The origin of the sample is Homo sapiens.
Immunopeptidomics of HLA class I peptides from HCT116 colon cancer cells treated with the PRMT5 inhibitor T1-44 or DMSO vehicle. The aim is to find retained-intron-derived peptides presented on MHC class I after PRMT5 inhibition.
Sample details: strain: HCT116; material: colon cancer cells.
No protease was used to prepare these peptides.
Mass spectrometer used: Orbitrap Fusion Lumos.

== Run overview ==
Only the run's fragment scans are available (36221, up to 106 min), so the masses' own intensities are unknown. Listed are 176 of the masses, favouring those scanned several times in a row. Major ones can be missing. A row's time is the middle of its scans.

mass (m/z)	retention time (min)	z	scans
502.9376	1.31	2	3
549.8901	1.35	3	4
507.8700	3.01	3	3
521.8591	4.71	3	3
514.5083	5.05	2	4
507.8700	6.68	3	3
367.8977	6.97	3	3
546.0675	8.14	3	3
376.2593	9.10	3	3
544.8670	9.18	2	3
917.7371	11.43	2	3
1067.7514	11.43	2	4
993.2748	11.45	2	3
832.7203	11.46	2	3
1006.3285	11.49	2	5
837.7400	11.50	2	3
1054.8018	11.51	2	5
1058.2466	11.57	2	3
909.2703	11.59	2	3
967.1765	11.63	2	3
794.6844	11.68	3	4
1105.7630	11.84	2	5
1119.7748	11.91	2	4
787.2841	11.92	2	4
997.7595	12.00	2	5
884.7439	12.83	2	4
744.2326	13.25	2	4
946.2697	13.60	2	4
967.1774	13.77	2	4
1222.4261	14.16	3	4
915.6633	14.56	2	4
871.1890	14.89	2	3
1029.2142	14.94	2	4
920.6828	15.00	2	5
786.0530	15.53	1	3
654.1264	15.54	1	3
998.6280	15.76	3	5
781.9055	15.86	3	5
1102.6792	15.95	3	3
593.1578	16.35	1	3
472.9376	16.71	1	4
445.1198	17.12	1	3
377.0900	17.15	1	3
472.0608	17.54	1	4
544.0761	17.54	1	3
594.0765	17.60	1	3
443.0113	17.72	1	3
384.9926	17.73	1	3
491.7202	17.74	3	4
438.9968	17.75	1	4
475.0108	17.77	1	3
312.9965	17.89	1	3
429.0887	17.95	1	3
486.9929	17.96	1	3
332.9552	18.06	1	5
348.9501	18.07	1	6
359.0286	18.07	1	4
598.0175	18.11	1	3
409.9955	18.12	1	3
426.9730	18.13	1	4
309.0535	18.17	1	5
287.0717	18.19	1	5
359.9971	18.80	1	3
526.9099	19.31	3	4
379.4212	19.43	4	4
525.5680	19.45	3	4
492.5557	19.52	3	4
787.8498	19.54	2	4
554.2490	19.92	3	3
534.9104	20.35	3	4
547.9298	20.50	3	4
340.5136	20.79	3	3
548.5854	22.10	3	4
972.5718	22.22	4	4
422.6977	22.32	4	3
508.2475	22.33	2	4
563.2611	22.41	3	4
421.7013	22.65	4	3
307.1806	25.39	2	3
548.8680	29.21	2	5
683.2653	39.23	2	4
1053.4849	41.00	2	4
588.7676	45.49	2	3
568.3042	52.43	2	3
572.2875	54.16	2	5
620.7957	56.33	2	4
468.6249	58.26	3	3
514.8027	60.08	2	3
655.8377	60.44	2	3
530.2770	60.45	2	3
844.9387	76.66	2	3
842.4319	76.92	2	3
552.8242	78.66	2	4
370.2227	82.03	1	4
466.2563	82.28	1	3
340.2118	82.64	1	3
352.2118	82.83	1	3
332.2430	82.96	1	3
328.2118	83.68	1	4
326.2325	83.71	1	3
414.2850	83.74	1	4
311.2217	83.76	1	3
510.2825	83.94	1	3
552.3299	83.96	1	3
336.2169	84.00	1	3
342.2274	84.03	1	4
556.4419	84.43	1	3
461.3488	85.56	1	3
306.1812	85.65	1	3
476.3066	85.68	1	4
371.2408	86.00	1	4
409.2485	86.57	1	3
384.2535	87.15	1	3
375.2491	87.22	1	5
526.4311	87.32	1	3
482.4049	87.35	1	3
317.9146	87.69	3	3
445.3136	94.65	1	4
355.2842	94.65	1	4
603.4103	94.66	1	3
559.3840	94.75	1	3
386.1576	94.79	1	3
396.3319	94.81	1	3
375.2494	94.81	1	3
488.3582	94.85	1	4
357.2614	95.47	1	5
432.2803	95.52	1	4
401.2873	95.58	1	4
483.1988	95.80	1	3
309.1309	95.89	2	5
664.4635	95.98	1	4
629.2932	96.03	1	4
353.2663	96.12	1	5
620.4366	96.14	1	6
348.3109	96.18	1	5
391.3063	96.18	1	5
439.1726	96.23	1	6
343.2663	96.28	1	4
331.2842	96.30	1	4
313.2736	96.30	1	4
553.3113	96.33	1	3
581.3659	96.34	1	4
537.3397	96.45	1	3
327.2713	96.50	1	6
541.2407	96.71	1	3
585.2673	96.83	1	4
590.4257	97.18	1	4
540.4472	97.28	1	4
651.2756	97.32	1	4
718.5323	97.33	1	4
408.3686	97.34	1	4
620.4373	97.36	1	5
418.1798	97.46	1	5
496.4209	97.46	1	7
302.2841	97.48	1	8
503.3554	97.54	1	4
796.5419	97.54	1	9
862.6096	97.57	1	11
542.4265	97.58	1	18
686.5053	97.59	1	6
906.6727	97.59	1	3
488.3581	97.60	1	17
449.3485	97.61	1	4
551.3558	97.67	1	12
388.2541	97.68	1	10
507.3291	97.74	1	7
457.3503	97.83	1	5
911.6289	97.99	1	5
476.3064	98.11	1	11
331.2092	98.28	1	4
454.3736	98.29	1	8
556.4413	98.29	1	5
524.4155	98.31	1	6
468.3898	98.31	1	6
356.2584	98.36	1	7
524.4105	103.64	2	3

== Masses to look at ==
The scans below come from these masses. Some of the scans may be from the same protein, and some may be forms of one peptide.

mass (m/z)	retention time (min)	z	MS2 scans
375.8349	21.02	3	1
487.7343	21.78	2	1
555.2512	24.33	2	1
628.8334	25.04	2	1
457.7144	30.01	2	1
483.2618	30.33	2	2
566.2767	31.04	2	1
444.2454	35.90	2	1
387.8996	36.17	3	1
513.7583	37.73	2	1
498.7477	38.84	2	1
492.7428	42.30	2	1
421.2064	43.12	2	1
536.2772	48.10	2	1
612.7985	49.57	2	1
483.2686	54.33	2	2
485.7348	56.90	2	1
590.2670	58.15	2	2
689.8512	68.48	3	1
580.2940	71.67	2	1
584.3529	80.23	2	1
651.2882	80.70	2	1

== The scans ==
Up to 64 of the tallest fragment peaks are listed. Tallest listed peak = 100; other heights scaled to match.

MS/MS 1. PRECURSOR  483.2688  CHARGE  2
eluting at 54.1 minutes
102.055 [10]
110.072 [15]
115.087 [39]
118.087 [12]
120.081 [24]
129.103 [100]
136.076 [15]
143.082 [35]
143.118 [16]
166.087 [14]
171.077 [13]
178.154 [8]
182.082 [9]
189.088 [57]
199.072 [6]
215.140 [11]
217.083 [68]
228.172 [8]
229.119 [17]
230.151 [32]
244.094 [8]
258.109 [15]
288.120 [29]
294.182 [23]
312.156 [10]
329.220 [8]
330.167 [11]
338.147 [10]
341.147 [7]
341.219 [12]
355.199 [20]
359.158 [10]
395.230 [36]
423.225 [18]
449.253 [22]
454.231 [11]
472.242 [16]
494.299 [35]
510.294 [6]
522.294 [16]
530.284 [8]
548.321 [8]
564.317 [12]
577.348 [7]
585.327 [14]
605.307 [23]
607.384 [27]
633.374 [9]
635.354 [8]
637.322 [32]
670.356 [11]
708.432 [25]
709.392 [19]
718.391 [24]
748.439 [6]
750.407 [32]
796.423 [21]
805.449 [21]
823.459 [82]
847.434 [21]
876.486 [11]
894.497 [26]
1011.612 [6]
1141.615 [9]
Best match: AADTLVTKF
ID confidence: near certain, 99%
Competing matches: none close
From: Palmitoyl-protein thioesterase ABHD10, mitochondrial (ABHD10, Q9NUJ1)
Fragment assignments: 166.087 [y1] | 294.182 [y2] | 395.230 [y3] | 494.299 [y4] | 607.384 [y5] | 708.432 [y6] | 823.459 [y7] | 894.497 [y8] | 143.082 [b2] | 258.109 [b3] | 359.158 [b4] | 472.242 [b5] | 805.449 [y7-H2O] | 876.486 [y8-H2O] | 341.147 [b4-H2O] | 454.231 [b5-H2O] | 115.087 [a2] | 288.120 [internal-ADT] | 312.156 [internal-DTL-H2O] | 329.220 [internal-VTK] | 330.167 [internal-DTL] | 120.081 [imm F]

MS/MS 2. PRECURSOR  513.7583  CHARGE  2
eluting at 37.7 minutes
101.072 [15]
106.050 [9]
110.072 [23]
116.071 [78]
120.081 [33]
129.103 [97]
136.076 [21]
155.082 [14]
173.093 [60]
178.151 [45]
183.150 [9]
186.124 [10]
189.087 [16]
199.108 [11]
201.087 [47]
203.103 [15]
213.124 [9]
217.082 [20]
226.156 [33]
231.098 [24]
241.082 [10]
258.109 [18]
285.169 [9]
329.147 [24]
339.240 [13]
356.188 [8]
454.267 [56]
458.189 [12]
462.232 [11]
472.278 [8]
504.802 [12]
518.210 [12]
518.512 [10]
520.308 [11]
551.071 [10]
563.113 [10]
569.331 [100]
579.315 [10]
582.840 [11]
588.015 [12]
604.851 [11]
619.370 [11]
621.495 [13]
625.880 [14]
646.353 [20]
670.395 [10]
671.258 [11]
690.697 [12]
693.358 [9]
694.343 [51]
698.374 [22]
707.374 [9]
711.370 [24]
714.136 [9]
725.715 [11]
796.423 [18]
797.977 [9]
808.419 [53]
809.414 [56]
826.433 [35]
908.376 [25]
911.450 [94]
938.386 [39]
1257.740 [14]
Best match: AEQEPKIDP
ID confidence: near certain, 99%
Competing matches: none close
From: Mediator of RNA polymerase II transcription subunit 13 (MED13, Q9UHV7)
Fragment assignments: 116.071 [y1] | 231.098 [y2] | 472.278 [y4] | 569.331 [y5] | 285.169 [y5^2+] | 698.374 [y6] | 826.433 [y7] | 201.087 [b2] | 329.147 [b3] | 458.189 [b4] | 796.423 [b7] | 911.450 [b8] | 454.267 [y4-H2O] | 808.419 [y7-H2O] | 809.414 [y7-NH3] | 173.093 [a2] | 226.156 [internal-PK] | 258.109 [internal-EQ] | 339.240 [internal-PKI] | 101.072 [imm Q]

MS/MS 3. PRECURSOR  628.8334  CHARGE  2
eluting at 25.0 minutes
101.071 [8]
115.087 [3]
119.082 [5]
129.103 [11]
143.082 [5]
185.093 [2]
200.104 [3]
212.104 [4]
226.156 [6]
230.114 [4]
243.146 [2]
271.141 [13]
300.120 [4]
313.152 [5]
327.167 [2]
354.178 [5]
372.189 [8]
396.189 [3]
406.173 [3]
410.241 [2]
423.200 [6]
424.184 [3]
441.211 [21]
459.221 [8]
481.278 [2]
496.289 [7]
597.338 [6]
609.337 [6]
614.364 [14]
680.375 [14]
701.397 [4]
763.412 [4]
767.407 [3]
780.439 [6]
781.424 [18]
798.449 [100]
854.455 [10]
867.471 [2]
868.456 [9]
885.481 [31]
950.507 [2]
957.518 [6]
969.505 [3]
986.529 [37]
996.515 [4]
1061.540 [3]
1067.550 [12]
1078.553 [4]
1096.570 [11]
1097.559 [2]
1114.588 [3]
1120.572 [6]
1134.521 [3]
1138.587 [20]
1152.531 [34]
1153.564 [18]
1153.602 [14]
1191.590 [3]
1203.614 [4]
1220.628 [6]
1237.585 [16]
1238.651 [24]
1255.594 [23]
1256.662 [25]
Best match: no reliable match

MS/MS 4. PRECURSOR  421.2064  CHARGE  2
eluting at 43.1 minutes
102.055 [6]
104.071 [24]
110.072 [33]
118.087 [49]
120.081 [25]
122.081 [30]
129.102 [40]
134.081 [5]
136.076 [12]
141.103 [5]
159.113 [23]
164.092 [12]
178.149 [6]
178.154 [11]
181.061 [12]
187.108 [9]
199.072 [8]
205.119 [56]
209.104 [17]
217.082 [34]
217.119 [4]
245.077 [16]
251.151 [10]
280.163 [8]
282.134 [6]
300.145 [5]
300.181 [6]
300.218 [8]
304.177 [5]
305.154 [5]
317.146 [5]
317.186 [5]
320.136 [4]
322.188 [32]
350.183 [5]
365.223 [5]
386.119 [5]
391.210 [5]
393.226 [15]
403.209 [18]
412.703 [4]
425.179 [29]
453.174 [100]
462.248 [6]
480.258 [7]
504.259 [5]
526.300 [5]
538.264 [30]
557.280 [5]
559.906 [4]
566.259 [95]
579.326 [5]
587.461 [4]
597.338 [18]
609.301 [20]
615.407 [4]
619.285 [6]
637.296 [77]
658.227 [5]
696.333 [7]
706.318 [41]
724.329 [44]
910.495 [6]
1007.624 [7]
Best match: DEAHLASV
ID confidence: near certain, 99%
Competing matches: none close
From: E3 ubiquitin-protein ligase TRIM23 (TRIM23, P36406)
Fragment assignments: 118.087 [y1] | 205.119 [y2] | 526.300 [y5] | 597.338 [y6] | 245.077 [b2] | 453.174 [b4] | 566.259 [b5] | 637.296 [b6] | 724.329 [b7] | 187.108 [y2-H2O] | 579.326 [y6-H2O] | 619.285 [b6-H2O] | 706.318 [b7-H2O] | 217.082 [a2] | 425.179 [a4] | 538.264 [a5] | 609.301 [a6] | 696.333 [a7] | 209.104 [internal-AH] | 251.151 [internal-HL] | 322.188 [internal-AHL] | 393.226 [internal-AHLA] | 102.055 [imm E] | 110.072 [imm H]

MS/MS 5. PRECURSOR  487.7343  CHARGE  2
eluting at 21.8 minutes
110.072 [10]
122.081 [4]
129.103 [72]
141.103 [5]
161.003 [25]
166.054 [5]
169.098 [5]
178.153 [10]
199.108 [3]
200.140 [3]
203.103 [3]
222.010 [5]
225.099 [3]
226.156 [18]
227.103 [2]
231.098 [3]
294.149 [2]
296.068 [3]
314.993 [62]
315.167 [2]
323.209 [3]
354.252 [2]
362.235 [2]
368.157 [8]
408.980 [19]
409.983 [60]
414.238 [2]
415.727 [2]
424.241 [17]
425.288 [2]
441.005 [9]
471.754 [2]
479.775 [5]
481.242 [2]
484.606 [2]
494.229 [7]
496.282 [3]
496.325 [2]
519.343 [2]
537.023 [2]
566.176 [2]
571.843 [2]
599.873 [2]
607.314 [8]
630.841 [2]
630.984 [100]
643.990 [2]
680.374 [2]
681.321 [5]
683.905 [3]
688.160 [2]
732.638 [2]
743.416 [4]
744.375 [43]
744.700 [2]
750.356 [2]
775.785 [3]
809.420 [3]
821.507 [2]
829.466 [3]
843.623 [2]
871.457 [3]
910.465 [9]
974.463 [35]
Best match: TEHLAEKM[Oxidation]
ID confidence: near certain, 99%
Competing matches: none close
From: Centrosomal protein of 170 kDa protein B (CEP170B, Q9Y4F5)
Fragment assignments: 166.054 [y1] | 294.149 [y2] | 494.229 [y4] | 607.314 [y5] | 744.375 [y6] | 231.098 [b2] | 368.157 [b3] | 481.242 [b4] | 681.321 [b6] | 809.420 [b7] | 680.374 [y6-CH4SO] | 203.103 [a2] | 974.463 [prec] | 110.072 [imm H]

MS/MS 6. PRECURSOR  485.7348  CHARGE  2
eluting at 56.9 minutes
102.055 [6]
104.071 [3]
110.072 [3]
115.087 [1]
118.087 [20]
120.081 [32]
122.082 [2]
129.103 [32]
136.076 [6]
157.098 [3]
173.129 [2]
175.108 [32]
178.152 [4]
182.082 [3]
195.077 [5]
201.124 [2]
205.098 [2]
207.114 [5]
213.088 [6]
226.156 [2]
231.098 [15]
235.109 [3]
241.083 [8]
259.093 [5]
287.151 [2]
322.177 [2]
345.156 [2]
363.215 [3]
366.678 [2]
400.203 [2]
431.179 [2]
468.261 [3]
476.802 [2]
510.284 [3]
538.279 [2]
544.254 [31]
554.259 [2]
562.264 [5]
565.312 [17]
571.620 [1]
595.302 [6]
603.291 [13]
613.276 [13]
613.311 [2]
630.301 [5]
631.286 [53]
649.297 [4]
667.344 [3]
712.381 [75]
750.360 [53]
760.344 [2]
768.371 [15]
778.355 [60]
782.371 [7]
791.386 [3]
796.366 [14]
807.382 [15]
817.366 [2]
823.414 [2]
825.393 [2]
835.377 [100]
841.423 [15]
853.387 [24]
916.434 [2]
Best match: EEFRSFGV
ID confidence: near certain, 99%
Competing matches: none close
From: Midasin (MDN1, Q9NU22)
Fragment assignments: 118.087 [y1] | 175.108 [y2] | 322.177 [y3] | 565.312 [y5] | 712.381 [y6] | 841.423 [y7] | 259.093 [b2] | 562.264 [b4] | 649.297 [b5] | 796.366 [b6] | 853.387 [b7] | 157.098 [y2-H2O] | 823.414 [y7-H2O] | 241.083 [b2-H2O] | 544.254 [b4-H2O] | 631.286 [b5-H2O] | 778.355 [b6-H2O] | 835.377 [b7-H2O] | 102.055 [a1] | 231.098 [a2] | 768.371 [a6] | 825.393 [a7] | 205.098 [internal-FG] | 207.114 [internal-SF-CO] | 235.109 [internal-SF] | 538.279 [internal-FRSF] | 120.081 [imm F]

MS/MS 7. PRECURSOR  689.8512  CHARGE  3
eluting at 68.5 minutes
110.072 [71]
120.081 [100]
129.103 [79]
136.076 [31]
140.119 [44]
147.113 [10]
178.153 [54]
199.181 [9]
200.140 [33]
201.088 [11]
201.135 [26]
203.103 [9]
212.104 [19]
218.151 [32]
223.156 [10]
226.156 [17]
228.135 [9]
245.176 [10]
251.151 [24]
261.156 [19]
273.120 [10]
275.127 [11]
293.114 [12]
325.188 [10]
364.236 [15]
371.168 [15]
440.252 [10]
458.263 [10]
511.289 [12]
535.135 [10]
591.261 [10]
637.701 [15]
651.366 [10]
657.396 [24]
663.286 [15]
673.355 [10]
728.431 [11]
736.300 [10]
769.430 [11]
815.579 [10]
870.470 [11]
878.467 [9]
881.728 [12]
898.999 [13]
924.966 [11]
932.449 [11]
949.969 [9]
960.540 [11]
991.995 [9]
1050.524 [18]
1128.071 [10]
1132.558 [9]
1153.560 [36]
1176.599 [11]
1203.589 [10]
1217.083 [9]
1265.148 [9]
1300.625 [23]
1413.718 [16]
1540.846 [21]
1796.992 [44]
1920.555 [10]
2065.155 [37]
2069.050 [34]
Best match: unassigned

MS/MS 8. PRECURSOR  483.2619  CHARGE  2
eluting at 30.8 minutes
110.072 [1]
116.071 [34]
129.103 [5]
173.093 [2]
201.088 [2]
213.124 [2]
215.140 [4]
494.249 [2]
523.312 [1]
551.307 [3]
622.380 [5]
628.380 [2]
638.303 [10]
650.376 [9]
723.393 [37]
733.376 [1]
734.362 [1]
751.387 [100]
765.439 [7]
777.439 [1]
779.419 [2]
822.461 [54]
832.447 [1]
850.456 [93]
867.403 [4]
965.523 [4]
Best match: AEHRSGLVP
ID confidence: near certain, 99%
Competing matches: none close
From: Vigilin (HDLBP, Q00341)
Fragment assignments: 116.071 [y1] | 215.140 [y2] | 628.380 [y6] | 765.439 [y7] | 201.088 [b2] | 494.249 [b4] | 638.303 [b6] | 751.387 [b7] | 850.456 [b8] | 733.376 [b7-H2O] | 734.362 [b7-NH3] | 832.447 [b8-H2O] | 173.093 [a2] | 723.393 [a7] | 822.461 [a8] | 965.523 [prec] | 110.072 [imm H]

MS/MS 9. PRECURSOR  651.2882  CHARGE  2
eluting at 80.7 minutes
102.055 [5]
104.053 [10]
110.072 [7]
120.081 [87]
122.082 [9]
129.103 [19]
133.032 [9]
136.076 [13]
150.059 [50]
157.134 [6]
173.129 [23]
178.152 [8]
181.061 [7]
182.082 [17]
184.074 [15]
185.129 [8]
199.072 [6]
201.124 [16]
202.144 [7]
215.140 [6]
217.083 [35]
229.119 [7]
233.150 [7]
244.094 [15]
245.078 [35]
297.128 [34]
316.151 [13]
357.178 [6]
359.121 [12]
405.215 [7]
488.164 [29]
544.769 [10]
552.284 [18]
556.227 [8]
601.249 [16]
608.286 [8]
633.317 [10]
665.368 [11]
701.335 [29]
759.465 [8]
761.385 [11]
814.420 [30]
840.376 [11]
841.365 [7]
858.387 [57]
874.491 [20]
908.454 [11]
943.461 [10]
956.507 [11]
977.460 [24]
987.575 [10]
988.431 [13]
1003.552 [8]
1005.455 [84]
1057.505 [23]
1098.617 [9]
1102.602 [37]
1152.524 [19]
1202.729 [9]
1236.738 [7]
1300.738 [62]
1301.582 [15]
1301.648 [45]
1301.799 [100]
Best match: DENELKEFFM
ID confidence: near certain, 99%
Competing matches: none close
From: Ras GTPase-activating protein-binding protein 2 (G3BP2, Q9UN86)
Fragment assignments: 150.059 [y1] | 297.128 [y2] | 701.335 [y5] | 814.420 [y6] | 943.461 [y7] | 1057.505 [y8] | 245.078 [b2] | 359.121 [b3] | 488.164 [b4] | 601.249 [b5] | 858.387 [b7] | 1005.455 [b8] | 1152.524 [b9] | 840.376 [b7-H2O] | 841.365 [b7-NH3] | 988.431 [b8-NH3] | 217.083 [a2] | 977.460 [a8] | 1301.582 [prec] | 244.094 [internal-EN] | 357.178 [internal-NEL] | 405.215 [internal-KEF] | 552.284 [internal-KEFF] | 102.055 [imm E] | 104.053 [imm M] | 120.081 [imm F]

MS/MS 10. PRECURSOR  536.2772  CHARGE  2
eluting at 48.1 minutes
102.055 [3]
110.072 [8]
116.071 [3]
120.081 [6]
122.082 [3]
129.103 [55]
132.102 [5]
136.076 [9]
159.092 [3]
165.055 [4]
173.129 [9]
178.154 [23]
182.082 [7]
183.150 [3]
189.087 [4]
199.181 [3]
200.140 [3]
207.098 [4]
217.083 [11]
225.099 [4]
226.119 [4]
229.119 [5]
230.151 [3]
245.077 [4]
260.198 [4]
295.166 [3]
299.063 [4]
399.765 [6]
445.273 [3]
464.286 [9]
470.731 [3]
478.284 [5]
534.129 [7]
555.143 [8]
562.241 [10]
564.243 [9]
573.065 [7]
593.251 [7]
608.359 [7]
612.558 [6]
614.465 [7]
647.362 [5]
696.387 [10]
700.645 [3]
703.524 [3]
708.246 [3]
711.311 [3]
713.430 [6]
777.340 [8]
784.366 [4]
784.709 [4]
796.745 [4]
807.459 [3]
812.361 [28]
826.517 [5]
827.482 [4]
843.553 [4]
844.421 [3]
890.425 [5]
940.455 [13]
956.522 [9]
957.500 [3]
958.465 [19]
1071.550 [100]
Best match: DEYRFTKL
ID confidence: near certain, 99%
Competing matches: none close
From: ATP-dependent clpX-like chaperone, mitochondrial (CLPX, O76031)
Fragment assignments: 132.102 [y1] | 260.198 [y2] | 827.482 [y6] | 956.522 [y7] | 245.077 [b2] | 564.243 [b4] | 711.311 [b5] | 812.361 [b6] | 940.455 [b7] | 470.731 [b7^2+] | 217.083 [a2] | 784.366 [a6] | 1071.550 [prec] | 102.055 [imm E] | 120.081 [imm F] | 136.076 [imm Y]

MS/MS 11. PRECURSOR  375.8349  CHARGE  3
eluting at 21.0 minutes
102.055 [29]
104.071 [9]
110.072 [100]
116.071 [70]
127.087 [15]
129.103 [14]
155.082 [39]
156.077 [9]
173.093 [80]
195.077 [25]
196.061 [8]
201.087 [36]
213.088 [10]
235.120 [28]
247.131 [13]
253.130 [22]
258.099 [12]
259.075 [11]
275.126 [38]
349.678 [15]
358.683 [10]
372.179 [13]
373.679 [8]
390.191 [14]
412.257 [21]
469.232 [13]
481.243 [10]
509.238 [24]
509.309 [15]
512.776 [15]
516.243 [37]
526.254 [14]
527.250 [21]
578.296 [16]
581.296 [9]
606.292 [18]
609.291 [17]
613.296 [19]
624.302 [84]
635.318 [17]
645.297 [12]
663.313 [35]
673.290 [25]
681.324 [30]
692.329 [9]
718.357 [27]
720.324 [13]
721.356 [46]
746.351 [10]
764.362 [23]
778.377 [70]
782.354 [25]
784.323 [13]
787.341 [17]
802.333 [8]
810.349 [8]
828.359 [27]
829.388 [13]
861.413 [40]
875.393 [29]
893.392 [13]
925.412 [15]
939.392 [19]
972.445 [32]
Best match: AEM[Oxidation]GPPHHHP
ID confidence: near certain, 99%
Competing matches: none close
From: Calcium homeostasis endoplasmic reticulum protein (CHERP, Q8IWX8)
Fragment assignments: 116.071 [y1] | 253.130 [y2] | 390.191 [y3] | 527.250 [y4] | 624.302 [y5] | 721.356 [y6] | 778.377 [y7] | 925.412 [y8] | 201.087 [b2] | 235.120 [y2-H2O] | 372.179 [y3-H2O] | 509.238 [y4-H2O] | 861.413 [y8-CH4SO] | 173.093 [a2] | 469.232 [internal-PPHH] | 606.292 [internal-PPHHH] | 102.055 [imm E] | 110.072 [imm H]

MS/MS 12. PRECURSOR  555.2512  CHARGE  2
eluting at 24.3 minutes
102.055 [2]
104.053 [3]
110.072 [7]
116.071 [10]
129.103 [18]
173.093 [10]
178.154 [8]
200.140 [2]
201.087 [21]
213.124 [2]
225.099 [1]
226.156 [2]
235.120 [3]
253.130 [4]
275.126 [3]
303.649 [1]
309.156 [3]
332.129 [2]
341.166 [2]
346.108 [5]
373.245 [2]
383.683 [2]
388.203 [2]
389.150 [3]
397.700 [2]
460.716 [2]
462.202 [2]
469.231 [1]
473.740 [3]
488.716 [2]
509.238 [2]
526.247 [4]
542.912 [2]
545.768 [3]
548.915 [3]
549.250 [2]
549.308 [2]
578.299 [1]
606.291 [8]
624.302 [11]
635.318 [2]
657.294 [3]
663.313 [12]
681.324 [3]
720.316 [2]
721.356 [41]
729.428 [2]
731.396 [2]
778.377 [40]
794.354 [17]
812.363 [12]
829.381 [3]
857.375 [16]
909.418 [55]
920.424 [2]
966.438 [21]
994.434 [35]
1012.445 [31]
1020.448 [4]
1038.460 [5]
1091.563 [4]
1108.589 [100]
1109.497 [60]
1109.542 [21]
Against scan 11, the neutral mass is about 16.00 Da lighter. Shared peaks include scan 11's b2, y1, y2, y5, y6 and y7. Shifted by that mass: scan 11's y8 to 909.418.
Best match: AEMGPPHHHP
ID confidence: near certain, 99%
Competing matches: none close
From: Calcium homeostasis endoplasmic reticulum protein (CHERP, Q8IWX8)
Fragment assignments: 116.071 [y1] | 253.130 [y2] | 624.302 [y5] | 721.356 [y6] | 778.377 [y7] | 909.418 [y8] | 1038.460 [y9] | 201.087 [b2] | 332.129 [b3] | 389.150 [b4] | 720.316 [b7] | 857.375 [b8] | 994.434 [b9] | 235.120 [y2-H2O] | 509.238 [y4-H2O] | 1020.448 [y9-H2O] | 488.716 [b9-H2O^2+] | 173.093 [a2] | 829.381 [a8] | 966.438 [a9] | 1109.497 [prec] | 275.126 [internal-HH] | 469.231 [internal-PPHH] | 606.291 [internal-PPHHH] | 102.055 [imm E] | 104.053 [imm M] | 110.072 [imm H]

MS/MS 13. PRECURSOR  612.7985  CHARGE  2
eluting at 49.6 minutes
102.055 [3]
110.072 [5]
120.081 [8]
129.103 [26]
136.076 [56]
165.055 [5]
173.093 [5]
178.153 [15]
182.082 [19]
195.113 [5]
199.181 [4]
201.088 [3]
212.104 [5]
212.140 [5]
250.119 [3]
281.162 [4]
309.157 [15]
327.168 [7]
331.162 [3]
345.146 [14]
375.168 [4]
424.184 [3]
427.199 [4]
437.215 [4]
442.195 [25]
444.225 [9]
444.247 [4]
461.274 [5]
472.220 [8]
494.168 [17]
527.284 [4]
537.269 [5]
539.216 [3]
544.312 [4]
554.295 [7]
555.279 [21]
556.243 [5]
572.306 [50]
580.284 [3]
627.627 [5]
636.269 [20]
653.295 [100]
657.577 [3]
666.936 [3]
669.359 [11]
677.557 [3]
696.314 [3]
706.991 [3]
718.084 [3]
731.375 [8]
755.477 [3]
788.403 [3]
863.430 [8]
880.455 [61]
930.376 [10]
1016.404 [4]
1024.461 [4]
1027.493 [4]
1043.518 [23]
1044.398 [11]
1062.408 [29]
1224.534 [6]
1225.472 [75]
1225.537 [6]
Best match: KSDLQPPNYY
ID confidence: near certain, 99%
Competing matches: none close
From: TOM1-like protein 1 (TOM1L1, O75674)
Fragment assignments: 182.082 [y1] | 345.146 [y2] | 556.243 [y4] | 653.295 [y5] | 331.162 [b3] | 444.247 [b4] | 572.306 [b5] | 669.359 [b6] | 880.455 [b8] | 1043.518 [b9] | 539.216 [y4-NH3] | 636.269 [y5-NH3] | 554.295 [b5-H2O] | 555.279 [b5-NH3] | 863.430 [b8-NH3] | 544.312 [a5] | 195.113 [internal-PP] | 212.104 [internal-PN] | 309.157 [internal-PPN] | 375.168 [internal-PNY] | 437.215 [internal-QPPN] | 472.220 [internal-PPNY] | 136.076 [imm Y]

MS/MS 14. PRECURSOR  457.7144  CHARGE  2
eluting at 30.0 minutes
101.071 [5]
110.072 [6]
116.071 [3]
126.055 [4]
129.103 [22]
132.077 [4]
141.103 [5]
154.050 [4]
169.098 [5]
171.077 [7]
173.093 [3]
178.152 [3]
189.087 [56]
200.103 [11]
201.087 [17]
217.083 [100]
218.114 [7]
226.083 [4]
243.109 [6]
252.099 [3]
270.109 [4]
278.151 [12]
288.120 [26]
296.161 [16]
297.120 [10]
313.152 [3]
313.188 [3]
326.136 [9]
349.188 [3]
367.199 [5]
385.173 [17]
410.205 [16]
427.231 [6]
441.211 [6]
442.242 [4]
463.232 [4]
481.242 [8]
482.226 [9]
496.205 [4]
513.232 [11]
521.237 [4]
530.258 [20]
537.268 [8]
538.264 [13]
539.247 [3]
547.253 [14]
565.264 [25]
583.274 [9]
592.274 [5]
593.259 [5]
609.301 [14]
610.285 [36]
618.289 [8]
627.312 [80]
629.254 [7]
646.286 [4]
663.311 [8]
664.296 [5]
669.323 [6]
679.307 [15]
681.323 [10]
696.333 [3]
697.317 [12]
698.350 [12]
Best match: SEAPPTNQA
ID confidence: near certain, 99%
Competing matches: none close
From: Melanoma-associated antigen D1 (MAGED1, Q9Y5V3)
Fragment assignments: 218.114 [y2] | 530.258 [y5] | 627.312 [y6] | 698.350 [y7] | 217.083 [b2] | 288.120 [b3] | 385.173 [b4] | 482.226 [b5] | 583.274 [b6] | 697.317 [b7] | 200.103 [y2-H2O] | 201.087 [y2-NH3] | 513.232 [y5-NH3] | 609.301 [y6-H2O] | 610.285 [y6-NH3] | 681.323 [y7-NH3] | 270.109 [b3-H2O] | 565.264 [b6-H2O] | 679.307 [b7-H2O] | 189.087 [a2] | 669.323 [a7] | 141.103 [internal-AP-CO] | 169.098 [internal-AP] | 243.109 [internal-NQ] | 278.151 [internal-PPT-H2O] | 296.161 [internal-PPT] | 313.152 [internal-PTN] | 367.199 [internal-APPT] | 410.205 [internal-PPTN] | 441.211 [internal-PTNQ] | 538.264 [internal-PPTNQ] | 101.071 [imm Q]

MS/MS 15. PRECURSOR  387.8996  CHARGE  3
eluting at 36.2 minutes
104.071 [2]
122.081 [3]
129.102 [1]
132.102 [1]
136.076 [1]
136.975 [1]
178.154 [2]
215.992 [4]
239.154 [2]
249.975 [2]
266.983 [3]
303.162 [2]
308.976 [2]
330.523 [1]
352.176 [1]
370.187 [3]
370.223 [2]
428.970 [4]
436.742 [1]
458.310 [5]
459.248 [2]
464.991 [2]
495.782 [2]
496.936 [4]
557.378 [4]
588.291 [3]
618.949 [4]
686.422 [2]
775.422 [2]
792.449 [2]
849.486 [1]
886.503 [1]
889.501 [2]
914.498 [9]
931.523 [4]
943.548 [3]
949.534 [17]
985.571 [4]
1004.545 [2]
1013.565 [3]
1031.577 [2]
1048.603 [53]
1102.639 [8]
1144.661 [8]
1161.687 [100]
Best match: RRYEVARVL
ID confidence: very likely, 90%
Competing matches: none close
From: Homeobox protein Hox-C9 (HOXC9, P31274)
Fragment assignments: 132.102 [y1] | 458.310 [y4] | 557.378 [y5] | 686.422 [y6] | 849.486 [y7] | 303.162 [b4^2+] | 775.422 [b6] | 931.523 [b7] | 459.248 [b3-NH3] | 588.291 [b4-NH3] | 914.498 [b7-NH3] | 1013.565 [b8-NH3] | 1161.687 [prec] | 136.076 [imm Y]

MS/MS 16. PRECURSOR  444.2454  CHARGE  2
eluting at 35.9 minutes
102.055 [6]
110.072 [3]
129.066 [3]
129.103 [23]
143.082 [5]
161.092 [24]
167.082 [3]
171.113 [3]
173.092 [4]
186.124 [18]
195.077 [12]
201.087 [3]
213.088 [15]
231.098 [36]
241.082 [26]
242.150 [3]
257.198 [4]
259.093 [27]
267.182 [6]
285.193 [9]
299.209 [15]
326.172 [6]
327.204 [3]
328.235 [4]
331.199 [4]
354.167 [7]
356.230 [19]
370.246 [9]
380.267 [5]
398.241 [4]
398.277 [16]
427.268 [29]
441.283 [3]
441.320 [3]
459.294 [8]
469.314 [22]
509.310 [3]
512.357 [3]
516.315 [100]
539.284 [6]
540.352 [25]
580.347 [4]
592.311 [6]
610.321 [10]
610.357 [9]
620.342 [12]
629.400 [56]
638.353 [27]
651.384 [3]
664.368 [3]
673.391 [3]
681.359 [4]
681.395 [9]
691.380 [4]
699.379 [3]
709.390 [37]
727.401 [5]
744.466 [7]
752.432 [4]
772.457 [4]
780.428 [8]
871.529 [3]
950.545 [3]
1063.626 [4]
Best match: EEIGKVAAA
ID confidence: near certain, 99%
Competing matches: none close
From: Dr1-associated corepressor (DRAP1, Q14919)
Fragment assignments: 161.092 [y2] | 331.199 [y4] | 459.294 [y5] | 516.315 [y6] | 629.400 [y7] | 259.093 [b2] | 727.401 [b7] | 143.082 [y2-H2O] | 241.082 [b2-H2O] | 354.167 [b3-H2O] | 539.284 [b5-H2O] | 638.353 [b6-H2O] | 709.390 [b7-H2O] | 780.428 [b8-H2O] | 102.055 [a1] | 231.098 [a2] | 171.113 [internal-IG] | 186.124 [internal-GK] | 242.150 [internal-VAA] | 285.193 [internal-GKV] | 299.209 [internal-IGK] | 356.230 [internal-GKVA] | 370.246 [internal-KVAA] | 398.277 [internal-IGKV]

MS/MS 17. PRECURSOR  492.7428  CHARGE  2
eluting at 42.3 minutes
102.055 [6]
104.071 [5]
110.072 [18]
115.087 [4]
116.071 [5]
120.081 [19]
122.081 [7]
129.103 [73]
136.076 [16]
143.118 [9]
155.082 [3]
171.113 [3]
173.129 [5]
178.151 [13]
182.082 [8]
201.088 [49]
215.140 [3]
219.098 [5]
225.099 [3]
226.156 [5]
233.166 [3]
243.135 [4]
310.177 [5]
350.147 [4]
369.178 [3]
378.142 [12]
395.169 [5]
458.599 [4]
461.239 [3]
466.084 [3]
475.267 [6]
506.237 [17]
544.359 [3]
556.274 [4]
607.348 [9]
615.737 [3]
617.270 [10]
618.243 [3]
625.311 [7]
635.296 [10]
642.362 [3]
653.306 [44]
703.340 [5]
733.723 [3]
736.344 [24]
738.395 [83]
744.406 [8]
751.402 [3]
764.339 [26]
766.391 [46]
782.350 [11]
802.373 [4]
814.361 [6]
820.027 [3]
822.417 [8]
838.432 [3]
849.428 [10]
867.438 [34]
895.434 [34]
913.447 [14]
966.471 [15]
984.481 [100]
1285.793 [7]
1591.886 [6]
Best match: [Gln->pyro-Glu]-QEHKFIEA
ID confidence: near certain, 99%
Competing matches: none close
From: Disks large homolog 1 (DLG1, Q12959) (or a close relative)
Fragment assignments: 219.098 [y2] | 607.348 [y5] | 744.406 [y6] | 378.142 [b3] | 506.237 [b4] | 653.306 [b5] | 766.391 [b6] | 895.434 [b7] | 201.088 [y2-H2O] | 461.239 [y4-H2O] | 635.296 [b5-H2O] | 350.147 [a3] | 625.311 [a5] | 738.395 [a6] | 867.438 [a7] | 984.481 [prec] | 102.055 [imm E] | 110.072 [imm H] | 120.081 [imm F]

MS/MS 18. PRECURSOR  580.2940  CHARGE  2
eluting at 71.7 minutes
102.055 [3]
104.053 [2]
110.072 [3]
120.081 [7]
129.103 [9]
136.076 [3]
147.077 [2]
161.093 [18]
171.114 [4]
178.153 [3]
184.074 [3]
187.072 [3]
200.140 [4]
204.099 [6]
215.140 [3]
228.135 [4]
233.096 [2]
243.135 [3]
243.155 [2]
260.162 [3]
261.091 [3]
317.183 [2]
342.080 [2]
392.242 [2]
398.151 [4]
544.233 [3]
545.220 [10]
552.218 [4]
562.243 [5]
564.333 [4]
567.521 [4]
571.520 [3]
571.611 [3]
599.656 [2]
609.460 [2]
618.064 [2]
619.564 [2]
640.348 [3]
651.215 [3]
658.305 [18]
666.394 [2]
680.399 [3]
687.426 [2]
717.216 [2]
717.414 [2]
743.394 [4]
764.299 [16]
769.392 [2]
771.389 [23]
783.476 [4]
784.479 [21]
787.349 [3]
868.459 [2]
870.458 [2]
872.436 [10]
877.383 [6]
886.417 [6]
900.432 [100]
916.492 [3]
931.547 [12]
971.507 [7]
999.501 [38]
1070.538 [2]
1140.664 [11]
Best match: MEHFLLEVAA
ID confidence: near certain, 99%
Competing matches: none close
From: Midasin (MDN1, Q9NU22)
Fragment assignments: 161.093 [y2] | 260.162 [y3] | 261.091 [b2] | 398.151 [b3] | 545.220 [b4] | 658.305 [b5] | 771.389 [b6] | 900.432 [b7] | 999.501 [b8] | 1070.538 [b9] | 233.096 [a2] | 743.394 [a6] | 872.436 [a7] | 971.507 [a8] | 171.114 [internal-VA] | 215.140 [internal-LE-CO] | 243.135 [internal-LE] | 102.055 [imm E] | 104.053 [imm M] | 110.072 [imm H] | 120.081 [imm F]

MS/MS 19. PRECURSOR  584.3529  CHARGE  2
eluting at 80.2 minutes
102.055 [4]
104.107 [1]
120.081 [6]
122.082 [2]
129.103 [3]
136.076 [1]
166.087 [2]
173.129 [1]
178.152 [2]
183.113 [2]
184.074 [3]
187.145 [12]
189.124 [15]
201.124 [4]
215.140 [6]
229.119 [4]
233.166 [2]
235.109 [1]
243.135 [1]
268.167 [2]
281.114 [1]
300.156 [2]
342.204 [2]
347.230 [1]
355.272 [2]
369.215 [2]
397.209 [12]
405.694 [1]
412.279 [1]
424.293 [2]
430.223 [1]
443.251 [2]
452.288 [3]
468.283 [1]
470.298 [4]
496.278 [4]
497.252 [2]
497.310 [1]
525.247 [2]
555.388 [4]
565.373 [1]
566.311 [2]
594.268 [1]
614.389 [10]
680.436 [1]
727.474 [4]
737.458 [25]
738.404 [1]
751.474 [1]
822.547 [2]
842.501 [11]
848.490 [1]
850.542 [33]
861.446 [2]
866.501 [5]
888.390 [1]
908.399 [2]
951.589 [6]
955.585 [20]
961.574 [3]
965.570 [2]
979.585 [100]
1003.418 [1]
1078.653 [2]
Best match: KLLDIPGLEVA
ID confidence: near certain, 99%
Competing matches: none close
From: Phosphopantothenoylcysteine decarboxylase (PPCDC, Q96CD2)
Fragment assignments: 189.124 [y2] | 355.272 [b3] | 470.298 [b4] | 680.436 [b6] | 737.458 [b7] | 850.542 [b8] | 979.585 [b9] | 1078.653 [b10] | 300.156 [y3-H2O] | 452.288 [b4-H2O] | 565.373 [b5-H2O] | 961.574 [b9-H2O] | 822.547 [a8] | 951.589 [a9] | 201.124 [internal-LD-CO] | 215.140 [internal-LE-CO] | 229.119 [internal-LD] | 243.135 [internal-LE] | 268.167 [internal-IPG] | 342.204 [internal-LLD] | 397.209 [internal-PGLE] | 496.278 [internal-PGLEV] | 102.055 [imm E]

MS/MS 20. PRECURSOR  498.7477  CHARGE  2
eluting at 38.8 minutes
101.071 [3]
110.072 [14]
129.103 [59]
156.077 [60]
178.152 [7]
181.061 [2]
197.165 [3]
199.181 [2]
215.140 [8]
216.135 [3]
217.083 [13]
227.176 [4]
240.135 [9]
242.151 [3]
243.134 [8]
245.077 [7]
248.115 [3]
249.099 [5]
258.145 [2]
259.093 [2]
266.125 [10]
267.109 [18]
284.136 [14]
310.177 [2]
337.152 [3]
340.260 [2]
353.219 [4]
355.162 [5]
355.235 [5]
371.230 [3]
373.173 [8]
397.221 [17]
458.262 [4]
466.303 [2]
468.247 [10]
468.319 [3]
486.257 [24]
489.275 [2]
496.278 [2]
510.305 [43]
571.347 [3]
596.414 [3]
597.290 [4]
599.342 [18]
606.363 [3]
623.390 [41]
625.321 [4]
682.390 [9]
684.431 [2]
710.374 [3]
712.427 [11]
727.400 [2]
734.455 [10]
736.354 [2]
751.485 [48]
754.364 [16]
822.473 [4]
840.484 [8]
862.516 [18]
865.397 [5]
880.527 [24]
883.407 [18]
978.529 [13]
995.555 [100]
Best match: IEEEVSKY
ID confidence: very likely, 90%
Competing matches: none close
From: Serine/threonine-protein kinase TBK1 (TBK1, Q9UHD2)
Fragment assignments: 310.177 [y2] | 496.278 [y4] | 625.321 [y5] | 754.364 [y6] | 883.407 [y7] | 243.134 [b2] | 736.354 [y6-H2O] | 865.397 [y7-H2O] | 215.140 [a2]
Probably mixed in: DEKILIQH, charge 2, m/z 498.28; its peaks: 156.077 [y1] | 245.077 [b2] | 284.136 [y2] | 373.173 [b3] | 397.221 [y3] | 486.257 [b4] | 510.305 [y4] | 599.342 [b5] | 623.390 [y5] | 712.427 [b6] | 751.485 [y6] | 840.484 [b7] | 880.527 [y7]

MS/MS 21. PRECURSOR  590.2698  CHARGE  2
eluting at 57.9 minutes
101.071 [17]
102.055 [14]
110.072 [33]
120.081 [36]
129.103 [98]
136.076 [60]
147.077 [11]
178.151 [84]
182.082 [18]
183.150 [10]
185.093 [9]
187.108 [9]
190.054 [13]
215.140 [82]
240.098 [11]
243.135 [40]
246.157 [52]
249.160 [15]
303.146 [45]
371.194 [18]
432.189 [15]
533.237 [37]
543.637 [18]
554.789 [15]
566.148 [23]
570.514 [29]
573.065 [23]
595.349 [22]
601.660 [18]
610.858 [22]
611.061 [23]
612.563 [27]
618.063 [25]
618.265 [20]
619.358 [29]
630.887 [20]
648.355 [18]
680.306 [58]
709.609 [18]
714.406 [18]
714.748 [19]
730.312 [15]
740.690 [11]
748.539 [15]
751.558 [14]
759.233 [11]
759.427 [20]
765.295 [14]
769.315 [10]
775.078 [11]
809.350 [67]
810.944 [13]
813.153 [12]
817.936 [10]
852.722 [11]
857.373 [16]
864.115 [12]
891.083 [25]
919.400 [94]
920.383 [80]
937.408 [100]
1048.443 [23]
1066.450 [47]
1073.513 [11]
Best match: LEQEFTEHF
ID confidence: near certain, 99%
Competing matches: none close
From: Disks large homolog 1 (DLG1, Q12959)
Fragment assignments: 303.146 [y2] | 432.189 [y3] | 533.237 [y4] | 680.306 [y5] | 809.350 [y6] | 937.408 [y7] | 1066.450 [y8] | 243.135 [b2] | 371.194 [b3] | 919.400 [y7-H2O] | 920.383 [y7-NH3] | 1048.443 [y8-H2O] | 215.140 [a2] | 101.071 [imm Q] | 102.055 [imm E] | 110.072 [imm H] | 120.081 [imm F]

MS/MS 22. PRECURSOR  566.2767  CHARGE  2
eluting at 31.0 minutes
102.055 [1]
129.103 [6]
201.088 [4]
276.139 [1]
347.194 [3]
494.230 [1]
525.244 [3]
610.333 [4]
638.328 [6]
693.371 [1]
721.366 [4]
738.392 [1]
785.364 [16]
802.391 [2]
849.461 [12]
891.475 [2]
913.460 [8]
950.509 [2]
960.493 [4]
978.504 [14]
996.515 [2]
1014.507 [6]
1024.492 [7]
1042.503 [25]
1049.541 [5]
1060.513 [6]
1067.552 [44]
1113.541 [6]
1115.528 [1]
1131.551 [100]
Best match: [Gln->pyro-Glu]-QEQRIM[Oxidation]KEA
ID confidence: near certain, 99%
Competing matches: none close
From: DDB1- and CUL4-associated factor 13 (DCAF13, Q9NV06)
Fragment assignments: 347.194 [y3] | 494.230 [y4] | 891.475 [y7] | 525.244 [b4] | 638.328 [b5] | 785.364 [b6] | 913.460 [b7] | 1042.503 [b8] | 201.088 [y2-H2O] | 721.366 [b6-CH4SO] | 849.461 [b7-CH4SO] | 978.504 [b8-CH4SO] | 1024.492 [b8-H2O] | 610.333 [a5] | 1014.507 [a8] | 1131.551 [prec] | 102.055 [imm E]

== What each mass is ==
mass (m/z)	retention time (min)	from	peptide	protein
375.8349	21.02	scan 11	AEM[Oxidation]GPPHHHP	CHERP
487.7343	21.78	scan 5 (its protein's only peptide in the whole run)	TEHLAEKM[Oxidation]	CEP170B (rests on one peptide)
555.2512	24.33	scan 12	AEMGPPHHHP	CHERP
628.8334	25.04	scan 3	unassigned	-
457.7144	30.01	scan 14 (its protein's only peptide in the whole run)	SEAPPTNQA	MAGED1 (rests on one peptide)
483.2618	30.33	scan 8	AEHRSGLVP	HDLBP
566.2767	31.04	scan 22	[Gln->pyro-Glu]-QEQRIM[Oxidation]KEA	DCAF13
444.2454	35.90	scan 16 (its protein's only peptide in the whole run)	EEIGKVAAA	DRAP1 (rests on one peptide)
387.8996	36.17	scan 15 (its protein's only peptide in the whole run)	RRYEVARVL	HOXC9 (rests on one peptide)
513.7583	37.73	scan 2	AEQEPKIDP	MED13
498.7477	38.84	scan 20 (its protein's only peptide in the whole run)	IEEEVSKY	TBK1 (rests on one peptide)
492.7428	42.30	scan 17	[Gln->pyro-Glu]-QEHKFIEA	DLG1 (or a close relative)
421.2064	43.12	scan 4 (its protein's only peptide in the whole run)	DEAHLASV	TRIM23 (rests on one peptide)
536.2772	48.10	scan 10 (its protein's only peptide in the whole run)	DEYRFTKL	CLPX (rests on one peptide)
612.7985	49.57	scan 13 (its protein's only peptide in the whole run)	KSDLQPPNYY	TOM1L1 (rests on one peptide)
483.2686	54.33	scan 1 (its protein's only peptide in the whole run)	AADTLVTKF	ABHD10 (rests on one peptide)
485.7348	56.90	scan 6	EEFRSFGV	MDN1
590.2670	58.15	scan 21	LEQEFTEHF	DLG1
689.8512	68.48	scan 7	unassigned	-
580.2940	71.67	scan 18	MEHFLLEVAA	MDN1
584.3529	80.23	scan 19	KLLDIPGLEVA	PPCDC
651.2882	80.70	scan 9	DENELKEFFM	G3BP2

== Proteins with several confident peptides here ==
- Scans 6 and 18: 2 peptides of Midasin (MDN1, Q9NU22). These scans cover residues 1-10 and 2201-2208 of its 5596 residues.
- Scans 17 and 21: 2 peptides of Disks large homolog 1 (DLG1, Q12959). These scans cover residues 774-781 and 860-868 of its 904 residues. 1 of the peptides could also come from a close relative.